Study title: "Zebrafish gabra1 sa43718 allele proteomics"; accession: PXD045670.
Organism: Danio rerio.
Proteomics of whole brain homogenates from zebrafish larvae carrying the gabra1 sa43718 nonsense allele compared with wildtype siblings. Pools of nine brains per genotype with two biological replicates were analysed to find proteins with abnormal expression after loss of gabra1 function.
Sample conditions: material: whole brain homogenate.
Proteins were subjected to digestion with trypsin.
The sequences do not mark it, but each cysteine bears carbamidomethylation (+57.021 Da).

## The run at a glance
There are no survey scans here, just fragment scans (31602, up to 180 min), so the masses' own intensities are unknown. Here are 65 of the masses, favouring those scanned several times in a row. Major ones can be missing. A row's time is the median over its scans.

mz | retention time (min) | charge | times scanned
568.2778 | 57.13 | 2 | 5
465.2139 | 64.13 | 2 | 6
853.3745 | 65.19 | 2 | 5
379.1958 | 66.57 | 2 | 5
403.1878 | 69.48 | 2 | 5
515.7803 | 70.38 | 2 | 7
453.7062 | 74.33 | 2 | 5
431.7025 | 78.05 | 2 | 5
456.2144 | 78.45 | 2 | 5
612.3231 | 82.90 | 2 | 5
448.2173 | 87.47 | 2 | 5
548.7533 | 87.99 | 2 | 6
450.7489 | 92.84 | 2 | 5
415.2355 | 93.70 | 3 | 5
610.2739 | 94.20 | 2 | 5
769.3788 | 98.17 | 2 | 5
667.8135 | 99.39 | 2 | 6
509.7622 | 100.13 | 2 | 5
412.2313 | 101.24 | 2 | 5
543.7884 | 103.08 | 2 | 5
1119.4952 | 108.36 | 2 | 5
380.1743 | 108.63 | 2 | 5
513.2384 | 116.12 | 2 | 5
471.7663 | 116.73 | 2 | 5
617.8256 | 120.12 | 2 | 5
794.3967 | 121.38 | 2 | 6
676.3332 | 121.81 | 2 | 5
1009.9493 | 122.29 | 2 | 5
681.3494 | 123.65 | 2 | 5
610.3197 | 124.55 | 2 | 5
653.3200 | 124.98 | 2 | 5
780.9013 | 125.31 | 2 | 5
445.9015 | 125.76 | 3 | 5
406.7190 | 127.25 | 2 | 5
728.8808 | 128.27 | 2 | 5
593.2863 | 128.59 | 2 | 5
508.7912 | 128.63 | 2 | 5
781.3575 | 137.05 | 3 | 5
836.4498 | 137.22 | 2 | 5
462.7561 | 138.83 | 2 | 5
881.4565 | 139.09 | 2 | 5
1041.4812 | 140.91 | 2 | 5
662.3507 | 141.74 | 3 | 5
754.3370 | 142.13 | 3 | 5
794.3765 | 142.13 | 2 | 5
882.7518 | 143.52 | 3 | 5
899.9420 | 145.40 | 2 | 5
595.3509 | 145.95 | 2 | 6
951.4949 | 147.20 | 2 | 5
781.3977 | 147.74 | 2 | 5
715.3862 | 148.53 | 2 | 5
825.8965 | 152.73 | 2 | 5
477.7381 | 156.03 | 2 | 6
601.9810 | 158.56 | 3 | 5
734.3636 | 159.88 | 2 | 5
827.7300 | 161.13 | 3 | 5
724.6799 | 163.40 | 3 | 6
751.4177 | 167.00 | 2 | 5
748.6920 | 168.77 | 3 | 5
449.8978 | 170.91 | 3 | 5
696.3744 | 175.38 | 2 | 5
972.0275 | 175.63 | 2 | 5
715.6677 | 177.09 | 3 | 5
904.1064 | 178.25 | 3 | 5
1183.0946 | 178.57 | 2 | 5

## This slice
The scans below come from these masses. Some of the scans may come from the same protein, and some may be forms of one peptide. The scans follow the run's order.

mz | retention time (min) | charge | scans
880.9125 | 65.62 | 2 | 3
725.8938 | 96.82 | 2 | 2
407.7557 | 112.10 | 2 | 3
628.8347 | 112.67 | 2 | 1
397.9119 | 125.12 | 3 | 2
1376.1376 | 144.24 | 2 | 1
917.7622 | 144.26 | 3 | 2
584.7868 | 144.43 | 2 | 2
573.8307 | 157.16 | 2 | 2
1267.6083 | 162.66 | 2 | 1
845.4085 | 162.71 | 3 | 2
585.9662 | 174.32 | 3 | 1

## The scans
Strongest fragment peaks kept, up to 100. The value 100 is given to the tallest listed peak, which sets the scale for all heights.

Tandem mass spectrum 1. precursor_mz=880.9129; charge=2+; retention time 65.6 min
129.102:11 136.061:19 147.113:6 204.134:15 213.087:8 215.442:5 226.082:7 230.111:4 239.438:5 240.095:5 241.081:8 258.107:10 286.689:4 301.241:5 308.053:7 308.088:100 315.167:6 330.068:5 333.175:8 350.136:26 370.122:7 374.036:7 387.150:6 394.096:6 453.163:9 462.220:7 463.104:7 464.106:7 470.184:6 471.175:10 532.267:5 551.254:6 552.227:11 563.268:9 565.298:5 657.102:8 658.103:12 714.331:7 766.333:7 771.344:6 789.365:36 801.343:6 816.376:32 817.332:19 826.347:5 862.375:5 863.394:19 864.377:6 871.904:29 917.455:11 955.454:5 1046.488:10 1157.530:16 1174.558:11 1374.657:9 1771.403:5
Fragment ions:
  147.11 y1 +K
  204.13 y2 +G
  333.18 y3 +E
  462.22 y4 +E
  563.27 y5 +T
  789.37 y7 +PE
  917.46 y8 +K
  1046.49 y9 +E
  1174.56 y10 +Q
  1374.66 y12 +TV
  258.11 b2 +QE
  387.15 b3 +E
  129.10 y1-H2O
  315.17 y3-H2O
  771.34 y7-H2O
  1157.53 y10-NH3
  240.10 b2-H2O
  241.08 b2-NH3
  370.12 b3-NH3
  470.18 b4-H2O
  471.18 b4-NH3
  826.35 b7-H2O
  230.11 a2
  871.90 p-H2O++
Rank 1: QEETVQEKPETEEGK (prob. 0.99)

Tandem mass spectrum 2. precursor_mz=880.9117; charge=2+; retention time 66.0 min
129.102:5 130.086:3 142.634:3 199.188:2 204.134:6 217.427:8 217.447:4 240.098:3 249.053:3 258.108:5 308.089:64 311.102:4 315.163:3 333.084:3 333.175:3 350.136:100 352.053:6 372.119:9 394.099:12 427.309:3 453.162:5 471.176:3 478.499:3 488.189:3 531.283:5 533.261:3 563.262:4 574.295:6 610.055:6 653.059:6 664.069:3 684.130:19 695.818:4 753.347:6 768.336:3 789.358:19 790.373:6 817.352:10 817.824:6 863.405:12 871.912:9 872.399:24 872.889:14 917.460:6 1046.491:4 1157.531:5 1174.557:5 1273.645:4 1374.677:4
Same precursor as scan 1 and at about the same time. The peaks in common include that scan's y2, y3, y5, y7, y8, y9, y10 and y12.
Fragment ions:
  204.13 y2 +GK
  333.18 y3 +E
  563.26 y5 +TE
  789.36 y7 +PE
  917.46 y8 +K
  1046.49 y9 +E
  1174.56 y10 +Q
  1273.65 y11 +V
  1374.68 y12 +T
  258.11 b2 +QE
  129.10 y1-H2O
  130.09 y1-NH3
  315.16 y3-H2O
  1157.53 y10-NH3
  240.10 b2-H2O
  471.18 b4-NH3
  871.91 p-H2O++
  872.40 p-NH3++
Rank 1: QEETVQEKPETEEGK (prob. 0.99)

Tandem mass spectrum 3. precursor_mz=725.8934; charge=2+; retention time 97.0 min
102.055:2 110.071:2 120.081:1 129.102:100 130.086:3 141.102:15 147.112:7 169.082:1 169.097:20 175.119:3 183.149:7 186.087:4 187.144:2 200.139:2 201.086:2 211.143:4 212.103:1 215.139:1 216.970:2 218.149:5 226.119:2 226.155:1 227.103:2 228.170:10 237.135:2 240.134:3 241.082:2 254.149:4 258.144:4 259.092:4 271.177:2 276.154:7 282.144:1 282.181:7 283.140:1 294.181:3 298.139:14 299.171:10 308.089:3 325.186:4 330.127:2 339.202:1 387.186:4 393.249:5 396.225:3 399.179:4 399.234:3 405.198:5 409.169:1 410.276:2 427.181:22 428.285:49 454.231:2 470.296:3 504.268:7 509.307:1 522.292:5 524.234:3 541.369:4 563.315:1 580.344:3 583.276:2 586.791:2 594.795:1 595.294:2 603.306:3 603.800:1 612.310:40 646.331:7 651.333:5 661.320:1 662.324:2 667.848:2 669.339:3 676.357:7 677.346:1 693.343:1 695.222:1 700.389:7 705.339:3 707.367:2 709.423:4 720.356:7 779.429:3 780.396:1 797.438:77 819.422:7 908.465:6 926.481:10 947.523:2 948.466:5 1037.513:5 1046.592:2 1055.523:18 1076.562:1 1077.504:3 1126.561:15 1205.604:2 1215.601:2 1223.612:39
Fragment ions:
  147.11 y1 +K
  276.15 y2 +E
  405.20 y3 +E
  504.27 y4 +V
  700.39 y6 +PV
  797.44 y7 +P
  926.48 y8 +E
  1055.52 y9 +E
  1126.56 y10 +A
  1223.61 y11 +P
  612.31 y11++
  676.36 y12++ +K
  228.17 b2 +VK
  947.52 b9
  1046.59 b10 +V
  129.10 y1-H2O
  130.09 y1-NH3
  258.14 y2-H2O
  387.19 y3-H2O
  779.43 y7-H2O
  908.47 y8-H2O
  1037.51 y9-H2O
  1205.60 y11-H2O
  603.31 y11-H2O++
  603.80 y11-NH3++
  667.85 y12-NH3++
  211.14 b2-NH3
  141.10 internal PA-CO
  169.10 internal PA
  201.09 internal AE
  226.16 internal KP
  227.10 internal EP
  241.08 internal EE-H2O
  259.09 internal EE
  294.18 internal PPV
  298.14 internal PAE
  330.13 internal AEE
  393.25 internal PPVV
  427.18 internal PAEE
  522.29 internal PPVVE
  524.23 internal PAEEP
  651.33 internal PPVVEE
  102.06 E immonium
Rank 1: VKPAEEPPVVEEK (prob. 0.99)

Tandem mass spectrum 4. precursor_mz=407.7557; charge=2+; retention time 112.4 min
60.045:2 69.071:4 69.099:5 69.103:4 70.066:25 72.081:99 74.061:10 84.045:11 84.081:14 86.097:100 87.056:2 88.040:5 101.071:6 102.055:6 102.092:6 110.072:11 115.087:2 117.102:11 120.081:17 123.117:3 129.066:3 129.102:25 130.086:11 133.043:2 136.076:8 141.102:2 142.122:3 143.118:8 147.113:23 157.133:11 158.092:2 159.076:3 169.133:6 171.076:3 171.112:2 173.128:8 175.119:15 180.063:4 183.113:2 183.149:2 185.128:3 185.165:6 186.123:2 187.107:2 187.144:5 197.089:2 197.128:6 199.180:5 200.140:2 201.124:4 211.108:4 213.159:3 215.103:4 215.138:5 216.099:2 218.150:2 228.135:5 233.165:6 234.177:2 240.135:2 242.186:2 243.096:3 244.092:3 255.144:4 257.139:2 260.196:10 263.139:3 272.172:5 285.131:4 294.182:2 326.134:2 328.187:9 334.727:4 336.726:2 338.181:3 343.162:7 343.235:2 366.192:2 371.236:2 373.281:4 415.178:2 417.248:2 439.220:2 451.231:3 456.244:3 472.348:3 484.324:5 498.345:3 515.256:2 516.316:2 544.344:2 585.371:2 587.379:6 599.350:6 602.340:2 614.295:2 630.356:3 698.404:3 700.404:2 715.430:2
Fragment ions:
  147.11 y1 +K
  260.20 y2 +L
  373.28 y3 +L
  472.35 y4 +V
  587.38 y5 +D
  715.43 y6 +Q
  228.14 b2 +VQ
  343.16 b3 +D
  129.10 y1-H2O
  130.09 y1-NH3
  242.19 y2-H2O
  698.40 y6-NH3
  211.11 b2-NH3
  326.13 b3-NH3
  200.14 a2
  185.17 internal VL-CO
  187.11 internal DV-CO
  213.16 internal VL
  215.10 internal DV
  216.10 internal QD-CO
  244.09 internal QD
  328.19 internal DVL
  456.24 internal QDVL
  72.08 V immonium
  84.05 Q-NH3 immonium
  84.08 K-NH3 immonium
  86.10 L/I immonium
  88.04 D immonium
  101.07 Q immonium
Rank 1: VQDVLLK (prob. 0.99)

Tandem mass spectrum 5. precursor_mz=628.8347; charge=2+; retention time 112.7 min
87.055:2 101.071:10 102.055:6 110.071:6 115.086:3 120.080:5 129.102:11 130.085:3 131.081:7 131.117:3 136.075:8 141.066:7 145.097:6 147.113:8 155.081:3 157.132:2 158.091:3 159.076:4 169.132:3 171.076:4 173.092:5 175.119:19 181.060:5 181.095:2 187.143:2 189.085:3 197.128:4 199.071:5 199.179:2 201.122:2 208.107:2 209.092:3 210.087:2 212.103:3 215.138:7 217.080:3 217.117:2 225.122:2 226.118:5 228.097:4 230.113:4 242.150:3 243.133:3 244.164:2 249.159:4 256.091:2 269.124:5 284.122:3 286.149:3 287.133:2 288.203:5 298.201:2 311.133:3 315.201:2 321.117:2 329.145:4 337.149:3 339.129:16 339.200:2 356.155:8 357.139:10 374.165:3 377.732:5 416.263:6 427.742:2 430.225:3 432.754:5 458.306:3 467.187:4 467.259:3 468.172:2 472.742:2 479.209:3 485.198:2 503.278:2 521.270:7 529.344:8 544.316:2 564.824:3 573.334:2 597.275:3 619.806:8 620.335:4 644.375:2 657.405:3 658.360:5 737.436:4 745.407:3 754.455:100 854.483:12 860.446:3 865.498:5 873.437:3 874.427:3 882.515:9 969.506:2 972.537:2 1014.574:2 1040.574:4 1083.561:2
Fragment ions:
  175.12 y1 +R
  288.20 y2 +I
  416.26 y3 +Q
  529.34 y4 +L
  657.41 y5 +Q
  754.46 y6 +P
  377.73 y6++
  882.52 y7 +Q
  1040.57 y9 +GT
  217.08 b2 +ES
  158.09 y1-NH3
  737.44 y6-NH3
  865.50 y7-NH3
  199.07 b2-H2O
  256.09 b3-H2O
  357.14 b4-H2O
  485.20 b5-H2O
  102.06 a1
  189.09 a2
  269.12 internal GTQ-H2O
  287.13 internal GTQ
  339.20 internal PQL
  374.17 internal SGTQ
  467.26 internal QPQL
  101.07 Q immonium
Rank 1: ESGTQPQLQIR (prob. 0.99)

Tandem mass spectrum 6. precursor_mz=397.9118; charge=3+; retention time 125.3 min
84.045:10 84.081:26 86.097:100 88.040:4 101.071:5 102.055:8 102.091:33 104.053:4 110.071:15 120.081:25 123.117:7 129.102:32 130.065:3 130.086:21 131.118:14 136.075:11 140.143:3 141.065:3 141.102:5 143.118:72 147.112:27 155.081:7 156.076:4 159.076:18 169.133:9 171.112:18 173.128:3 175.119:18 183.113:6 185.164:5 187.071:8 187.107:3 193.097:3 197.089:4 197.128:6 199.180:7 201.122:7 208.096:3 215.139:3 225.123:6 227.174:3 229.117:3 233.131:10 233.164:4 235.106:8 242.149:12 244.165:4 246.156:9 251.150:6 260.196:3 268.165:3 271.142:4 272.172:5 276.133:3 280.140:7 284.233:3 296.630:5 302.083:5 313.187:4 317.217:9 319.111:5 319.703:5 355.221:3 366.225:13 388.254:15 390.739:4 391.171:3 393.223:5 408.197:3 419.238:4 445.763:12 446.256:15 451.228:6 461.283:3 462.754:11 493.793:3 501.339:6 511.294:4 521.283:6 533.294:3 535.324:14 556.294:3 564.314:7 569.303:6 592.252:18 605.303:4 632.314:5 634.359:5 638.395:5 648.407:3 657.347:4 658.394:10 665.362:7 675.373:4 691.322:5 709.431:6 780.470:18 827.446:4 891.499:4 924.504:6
Fragment ions:
  147.11 y1 +K
  260.20 y2 +L
  317.22 y3 +G
  388.25 y4 +A
  501.34 y5 +I
  638.40 y6 +H
  319.70 y6++
  709.43 y7 +A
  355.22 y7++
  780.47 y8 +A
  390.74 y8++
  171.11 b2 +AV
  129.10 y1-H2O
  130.09 y1-NH3
  891.50 y9-NH3
  446.26 y9-NH3++
  143.12 a2
  242.15 internal IAG
  280.14 internal AAH
  313.19 internal LQA
  393.22 internal AAHI
  408.20 internal QAAH
  84.05 Q-NH3 immonium
  84.08 K-NH3 immonium
  86.10 L/I immonium
  101.07 Q immonium
  110.07 H immonium
Rank 1: AVLQAAHIAGLK (prob. 0.99)
Further peaks fit a co-eluting peptide: VAPPGLTHFPR [z=3] - y1 175.12, b3 268.17, y2 272.17, y3 419.24, b6 535.32, y4 556.29, y5 657.35, y7 827.45, y8 924.50

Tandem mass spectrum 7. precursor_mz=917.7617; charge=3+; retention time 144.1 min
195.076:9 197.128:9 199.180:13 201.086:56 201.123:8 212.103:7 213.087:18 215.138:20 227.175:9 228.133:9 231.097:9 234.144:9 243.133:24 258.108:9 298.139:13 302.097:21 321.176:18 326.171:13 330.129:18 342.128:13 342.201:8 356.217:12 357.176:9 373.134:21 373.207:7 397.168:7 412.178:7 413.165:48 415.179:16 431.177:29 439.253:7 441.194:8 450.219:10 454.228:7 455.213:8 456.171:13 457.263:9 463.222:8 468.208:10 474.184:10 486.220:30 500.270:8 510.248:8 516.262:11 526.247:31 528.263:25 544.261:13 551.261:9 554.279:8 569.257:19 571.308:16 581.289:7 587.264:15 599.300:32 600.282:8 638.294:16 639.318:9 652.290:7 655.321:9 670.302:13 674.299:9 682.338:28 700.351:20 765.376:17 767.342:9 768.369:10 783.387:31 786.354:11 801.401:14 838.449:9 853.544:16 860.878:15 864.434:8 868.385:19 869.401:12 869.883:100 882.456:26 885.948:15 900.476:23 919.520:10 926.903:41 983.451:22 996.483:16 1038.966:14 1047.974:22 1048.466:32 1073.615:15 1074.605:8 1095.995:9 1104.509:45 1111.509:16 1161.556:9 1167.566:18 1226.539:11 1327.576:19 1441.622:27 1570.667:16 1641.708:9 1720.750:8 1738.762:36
Fragment ions:
  234.14 y2 +SK
  321.18 y3 +S
  450.22 y4 +E
  551.26 y5 +T
  638.29 y6 +S
  767.34 y7 +E
  868.39 y8 +T
  996.48 y9 +K
  1111.51 y10 +D
  1226.54 y11 +D
  1327.58 y12 +T
  1441.62 y13 +N
  1570.67 y14 +E
  1641.71 y15 +A
  1738.76 y16 +P
  869.88 y16++
  926.90 y17++ +N
  983.45 y18++ +L
  1047.97 y19++ +E
  1104.51 y20++ +L
  201.09 b2 +AE
  330.13 b3 +E
  431.18 b4 +T
  544.26 b5 +I
  1720.75 y16-H2O
  860.88 y16-H2O++
  1038.97 y19-H2O++
  1096.00 y20-NH3++
  413.17 b4-H2O
  526.25 b5-H2O
  768.37 b7-H2O
  516.26 a5
  197.13 internal TI-H2O
  199.18 internal IL-CO
  212.10 internal NP
  213.09 internal ET-H2O
  215.14 internal TI
  227.18 internal IL
  228.13 internal LN
  231.10 internal ET
  243.13 internal LE
  298.14 internal PAE
  356.22 internal ILE
  357.18 internal ELN
  454.23 internal ELNP
  457.26 internal ETIL
Rank 1: AEETILELNPAENTDDKTESTESSK (prob. 0.99)

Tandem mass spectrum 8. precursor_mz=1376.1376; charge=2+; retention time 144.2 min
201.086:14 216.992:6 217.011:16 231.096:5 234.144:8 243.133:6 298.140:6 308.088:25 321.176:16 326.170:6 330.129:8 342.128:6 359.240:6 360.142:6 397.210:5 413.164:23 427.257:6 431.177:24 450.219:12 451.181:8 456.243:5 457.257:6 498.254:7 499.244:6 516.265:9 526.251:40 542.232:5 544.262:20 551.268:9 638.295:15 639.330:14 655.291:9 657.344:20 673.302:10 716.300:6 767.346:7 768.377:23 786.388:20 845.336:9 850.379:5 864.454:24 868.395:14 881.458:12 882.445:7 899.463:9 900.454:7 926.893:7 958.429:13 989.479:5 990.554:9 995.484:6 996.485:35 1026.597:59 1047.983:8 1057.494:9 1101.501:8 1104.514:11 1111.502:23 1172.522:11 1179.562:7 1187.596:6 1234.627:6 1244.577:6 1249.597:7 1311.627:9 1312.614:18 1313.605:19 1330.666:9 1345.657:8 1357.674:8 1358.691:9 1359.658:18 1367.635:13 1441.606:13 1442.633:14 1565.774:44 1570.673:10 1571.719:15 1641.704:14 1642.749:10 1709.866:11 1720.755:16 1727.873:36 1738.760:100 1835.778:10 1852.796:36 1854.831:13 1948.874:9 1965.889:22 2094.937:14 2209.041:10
Same neutral mass as scan 7, in a different charge state and at about the same time. Recurring here: that scan's y10, y13, y14, y15, y16, y17++, y19++ and y20++.
Fragment ions:
  234.14 y2 +SK
  321.18 y3 +S
  450.22 y4 +E
  551.27 y5 +T
  638.30 y6 +S
  767.35 y7 +E
  868.40 y8 +T
  996.49 y9 +K
  1111.50 y10 +D
  1441.61 y13 +NTD
  1570.67 y14 +E
  1641.70 y15 +A
  1738.76 y16 +P
  1852.80 y17 +N
  926.89 y17++
  1965.89 y18 +L
  2094.94 y19 +E
  1047.98 y19++
  1104.51 y20++ +L
  201.09 b2 +AE
  330.13 b3 +E
  431.18 b4 +T
  544.26 b5 +I
  657.34 b6 +L
  786.39 b7 +E
  899.46 b8 +L
  1057.49 b19++
  850.38 y8-H2O
  655.29 y12-H2O++
  1720.76 y16-H2O
  1835.78 y17-NH3
  1948.87 y18-NH3
  413.16 b4-H2O
  526.25 b5-H2O
  639.33 b6-H2O
  768.38 b7-H2O
  881.46 b8-H2O
  516.27 a5
  1367.64 p-NH3++
  231.10 internal ET
  243.13 internal LE
  298.14 internal PAE
  342.13 internal EET-H2O
  360.14 internal EET
Rank 1: AEETILELNPAENTDDKTESTESSK (prob. 0.99)

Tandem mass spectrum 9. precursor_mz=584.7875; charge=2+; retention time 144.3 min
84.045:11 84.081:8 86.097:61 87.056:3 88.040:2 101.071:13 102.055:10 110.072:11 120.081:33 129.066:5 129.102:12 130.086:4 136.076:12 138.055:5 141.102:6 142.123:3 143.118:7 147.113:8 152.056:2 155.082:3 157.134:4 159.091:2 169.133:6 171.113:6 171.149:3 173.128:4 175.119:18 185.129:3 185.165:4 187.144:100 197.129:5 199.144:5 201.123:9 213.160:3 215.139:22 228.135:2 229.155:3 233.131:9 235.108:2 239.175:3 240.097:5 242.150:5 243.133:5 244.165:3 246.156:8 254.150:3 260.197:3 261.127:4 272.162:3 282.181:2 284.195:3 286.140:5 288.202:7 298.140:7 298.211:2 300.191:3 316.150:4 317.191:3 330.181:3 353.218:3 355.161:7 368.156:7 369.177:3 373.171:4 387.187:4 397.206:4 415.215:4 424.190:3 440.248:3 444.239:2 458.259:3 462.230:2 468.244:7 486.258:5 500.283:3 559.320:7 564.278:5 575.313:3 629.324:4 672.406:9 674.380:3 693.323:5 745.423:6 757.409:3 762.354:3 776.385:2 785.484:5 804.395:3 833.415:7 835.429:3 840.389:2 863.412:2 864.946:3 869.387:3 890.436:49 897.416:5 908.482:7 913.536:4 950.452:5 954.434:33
Fragment ions:
  175.12 y1 +R
  288.20 y2 +L
  564.28 y4 +M[+15.9949]E
  693.32 y5 +E
  840.39 y6 +F
  897.42 y7 +G
  954.43 y8 +G
  215.14 b2 +TL
  272.16 b3 +G
  500.28 y4-CH4SO
  629.32 y5-CH4SO
  833.42 y7-CH4SO
  890.44 y8-CH4SO
  197.13 b2-H2O
  254.15 b3-H2O
  187.14 a2
  244.17 a3
  143.12 internal LG-CO
  171.11 internal LG
  228.14 internal LGG
  243.13 internal EL
  84.05 E-H2O immonium
  86.10 L/I immonium
  102.06 E immonium
  120.08 F immonium
Rank 1: TLGGFEM[+15.9949]ELR (prob. 0.99)

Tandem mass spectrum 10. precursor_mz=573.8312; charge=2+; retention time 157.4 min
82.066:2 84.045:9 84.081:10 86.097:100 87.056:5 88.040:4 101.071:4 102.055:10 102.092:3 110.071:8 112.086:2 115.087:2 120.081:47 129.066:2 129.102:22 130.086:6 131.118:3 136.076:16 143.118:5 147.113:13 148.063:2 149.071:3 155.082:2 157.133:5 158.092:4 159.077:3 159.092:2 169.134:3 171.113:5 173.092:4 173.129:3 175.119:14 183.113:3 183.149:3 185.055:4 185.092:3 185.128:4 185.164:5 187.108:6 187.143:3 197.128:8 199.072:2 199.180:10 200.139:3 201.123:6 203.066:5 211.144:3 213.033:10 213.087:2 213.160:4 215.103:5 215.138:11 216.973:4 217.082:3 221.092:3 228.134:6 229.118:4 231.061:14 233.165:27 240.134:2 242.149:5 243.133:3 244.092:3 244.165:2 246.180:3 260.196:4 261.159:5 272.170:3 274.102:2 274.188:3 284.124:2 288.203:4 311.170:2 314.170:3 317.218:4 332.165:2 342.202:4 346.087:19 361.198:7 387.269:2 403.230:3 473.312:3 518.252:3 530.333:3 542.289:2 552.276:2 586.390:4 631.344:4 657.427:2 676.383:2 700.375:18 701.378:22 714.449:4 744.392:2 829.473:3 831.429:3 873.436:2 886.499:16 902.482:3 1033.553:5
Fragment ions:
  147.11 y1 +K
  246.18 y2 +V
  317.22 y3 +A
  473.31 y5 +GV
  586.39 y6 +L
  657.43 y7 +A
  714.45 y8 +G
  829.47 y9 +D
  886.50 y10 +G
  1033.55 y11 +F
  261.16 b2 +LF
  129.10 y1-H2O
  130.09 y1-NH3
  233.17 a2
  228.13 internal GVA
  242.15 internal GAL
  244.09 internal DGA
  84.08 K-NH3 immonium
  86.10 L/I immonium
  88.04 D immonium
  120.08 F immonium
Rank 1: LFGDGALGVAVK (prob. 0.99)

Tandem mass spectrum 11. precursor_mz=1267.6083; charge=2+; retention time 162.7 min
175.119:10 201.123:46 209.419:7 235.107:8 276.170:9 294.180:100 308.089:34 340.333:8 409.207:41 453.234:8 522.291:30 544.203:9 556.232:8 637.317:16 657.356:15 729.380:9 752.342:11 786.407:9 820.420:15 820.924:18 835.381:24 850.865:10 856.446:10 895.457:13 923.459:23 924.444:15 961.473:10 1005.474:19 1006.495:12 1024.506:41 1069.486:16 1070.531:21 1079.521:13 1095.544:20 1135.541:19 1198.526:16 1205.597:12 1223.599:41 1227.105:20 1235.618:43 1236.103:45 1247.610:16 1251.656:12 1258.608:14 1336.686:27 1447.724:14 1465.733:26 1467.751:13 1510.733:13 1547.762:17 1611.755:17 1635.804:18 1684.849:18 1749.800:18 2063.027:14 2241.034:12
Fragment ions:
  294.18 y2 +FK
  409.21 y3 +D
  522.29 y4 +I
  637.32 y5 +D
  752.34 y6 +D
  1069.49 y9 +GLM[+15.9949]
  1198.53 y10 +E
  1611.76 y14
  201.12 b2 +TV
  657.36 b7
  786.41 b8 +E
  923.46 b9 +H
  1024.51 b10 +T
  1095.54 b11 +A
  1223.60 b12 +Q
  1336.69 b13 +I
  1465.73 b14 +E
  2241.03 b21
  276.17 y2-H2O
  835.38 y7-CH4SO
  1247.61 y11-CH4SO
  1547.76 y14-CH4SO
  1006.50 b10-H2O
  1205.60 b12-H2O
  1447.72 b14-H2O
  895.46 a9
  1258.61 p-H2O++
Rank 1: TVLSANAEHTAQIEGLM[+15.9949]DDIDFK (prob. 0.99)

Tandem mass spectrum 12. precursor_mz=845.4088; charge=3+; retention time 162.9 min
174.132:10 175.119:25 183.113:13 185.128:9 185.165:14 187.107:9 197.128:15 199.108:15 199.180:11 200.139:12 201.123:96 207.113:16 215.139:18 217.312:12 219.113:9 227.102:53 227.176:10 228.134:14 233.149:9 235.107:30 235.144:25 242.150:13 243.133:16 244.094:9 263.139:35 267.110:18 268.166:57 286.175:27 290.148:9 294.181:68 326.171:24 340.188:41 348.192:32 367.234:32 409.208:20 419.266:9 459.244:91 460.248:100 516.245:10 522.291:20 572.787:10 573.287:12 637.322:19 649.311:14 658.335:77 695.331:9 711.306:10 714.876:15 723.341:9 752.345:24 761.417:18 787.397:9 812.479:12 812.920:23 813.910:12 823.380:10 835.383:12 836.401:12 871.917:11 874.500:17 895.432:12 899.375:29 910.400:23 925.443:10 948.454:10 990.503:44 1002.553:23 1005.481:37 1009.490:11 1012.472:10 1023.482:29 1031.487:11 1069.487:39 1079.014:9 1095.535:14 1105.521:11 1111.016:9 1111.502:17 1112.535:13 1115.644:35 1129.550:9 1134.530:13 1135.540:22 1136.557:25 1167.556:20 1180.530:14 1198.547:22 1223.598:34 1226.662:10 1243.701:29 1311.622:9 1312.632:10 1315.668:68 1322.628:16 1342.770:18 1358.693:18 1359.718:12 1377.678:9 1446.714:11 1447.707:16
The same neutral mass as scan 11, at another charge and at about the same time. Shared peaks include that scan's b12, y2, y3, y4, y5, y6, y9 and y10.
Fragment ions:
  294.18 y2 +FK
  409.21 y3 +D
  522.29 y4 +I
  637.32 y5 +D
  752.35 y6 +D
  899.38 y7 +M[+15.9949]
  1012.47 y8 +L
  1069.49 y9 +G
  1198.55 y10 +E
  1311.62 y11 +I
  1111.02 y20++
  1167.56 y21++ +L
  201.12 b2 +TV
  1095.54 b11
  1223.60 b12 +Q
  835.38 y7-CH4SO
  1134.53 y10-CH4SO
  1180.53 y10-H2O
  1446.71 y13-CH4SO
  1079.01 y20-CH4SO++
  183.11 b2-H2O
  1447.71 b14-H2O
  1312.63 y11 iso1
Rank 1: TVLSANAEHTAQIEGLM[+15.9949]DDIDFK (prob. 0.99)

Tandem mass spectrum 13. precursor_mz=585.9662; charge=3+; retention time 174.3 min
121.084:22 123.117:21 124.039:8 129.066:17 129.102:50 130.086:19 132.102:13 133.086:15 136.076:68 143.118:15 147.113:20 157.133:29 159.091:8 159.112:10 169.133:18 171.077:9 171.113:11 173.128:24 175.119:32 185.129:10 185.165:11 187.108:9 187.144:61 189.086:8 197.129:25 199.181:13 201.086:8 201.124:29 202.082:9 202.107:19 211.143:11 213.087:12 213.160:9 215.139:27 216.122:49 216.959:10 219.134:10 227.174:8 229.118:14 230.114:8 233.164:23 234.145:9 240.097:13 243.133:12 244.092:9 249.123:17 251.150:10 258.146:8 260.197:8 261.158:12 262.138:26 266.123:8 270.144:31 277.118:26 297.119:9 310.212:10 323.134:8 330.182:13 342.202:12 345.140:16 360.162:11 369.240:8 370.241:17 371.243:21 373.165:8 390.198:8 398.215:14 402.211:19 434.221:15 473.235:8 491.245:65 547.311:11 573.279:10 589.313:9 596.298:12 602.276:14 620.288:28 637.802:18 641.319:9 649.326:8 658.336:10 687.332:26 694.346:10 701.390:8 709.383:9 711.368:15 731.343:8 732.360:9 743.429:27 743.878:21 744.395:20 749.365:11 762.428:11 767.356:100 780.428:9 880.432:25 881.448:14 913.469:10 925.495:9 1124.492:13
Fragment ions:
  147.11 y1 +K
  262.14 y2 +D
  390.20 y3 +Q
  491.25 y4 +T
  620.29 y5 +E
  767.36 y6 +F
  880.43 y7 +I
  215.14 b2 +TL
  658.34 b6
  129.10 y1-H2O
  130.09 y1-NH3
  473.24 y4-H2O
  602.28 y5-H2O
  197.13 b2-H2O
  641.32 b6-NH3
  711.37 b7-H2O
  187.14 a2
  345.14 internal TQD
Rank 1: TLNSLEAFIFETQDK (prob. 0.99)

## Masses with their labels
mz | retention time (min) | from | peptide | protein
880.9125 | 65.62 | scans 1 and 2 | QEETVQEKPETEEGK | hyou1
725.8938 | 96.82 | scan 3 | VKPAEEPPVVEEK | hyou1
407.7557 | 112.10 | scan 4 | VQDVLLK | hyou1
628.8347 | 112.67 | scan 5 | ESGTQPQLQIR | hyou1
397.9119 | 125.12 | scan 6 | AVLQAAHIAGLK | hyou1
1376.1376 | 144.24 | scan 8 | AEETILELNPAENTDDKTESTESSK | hyou1
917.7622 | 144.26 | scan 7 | AEETILELNPAENTDDKTESTESSK | hyou1
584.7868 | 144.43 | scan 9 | TLGGFEM[+15.9949]ELR | hyou1
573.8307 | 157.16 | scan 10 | LFGDGALGVAVK | hyou1
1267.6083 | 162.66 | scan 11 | TVLSANAEHTAQIEGLM[+15.9949]DDIDFK | hyou1
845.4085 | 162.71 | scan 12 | TVLSANAEHTAQIEGLM[+15.9949]DDIDFK | hyou1
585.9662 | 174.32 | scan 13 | TLNSLEAFIFETQDK | hyou1

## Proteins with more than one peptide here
- Scans 1, 2, 3, 4, 5, 6, 7, 8, 9, 10, 11, 12 and 13: 10 peptides of Hypoxia up-regulated protein 1 (hyou1, Q7ZUW2). These scans cover residues 72-83, 179-190, 244-254, 261-270, 308-330, 382-388, 609-623, 720-734 and 934-971 of its 980 residues.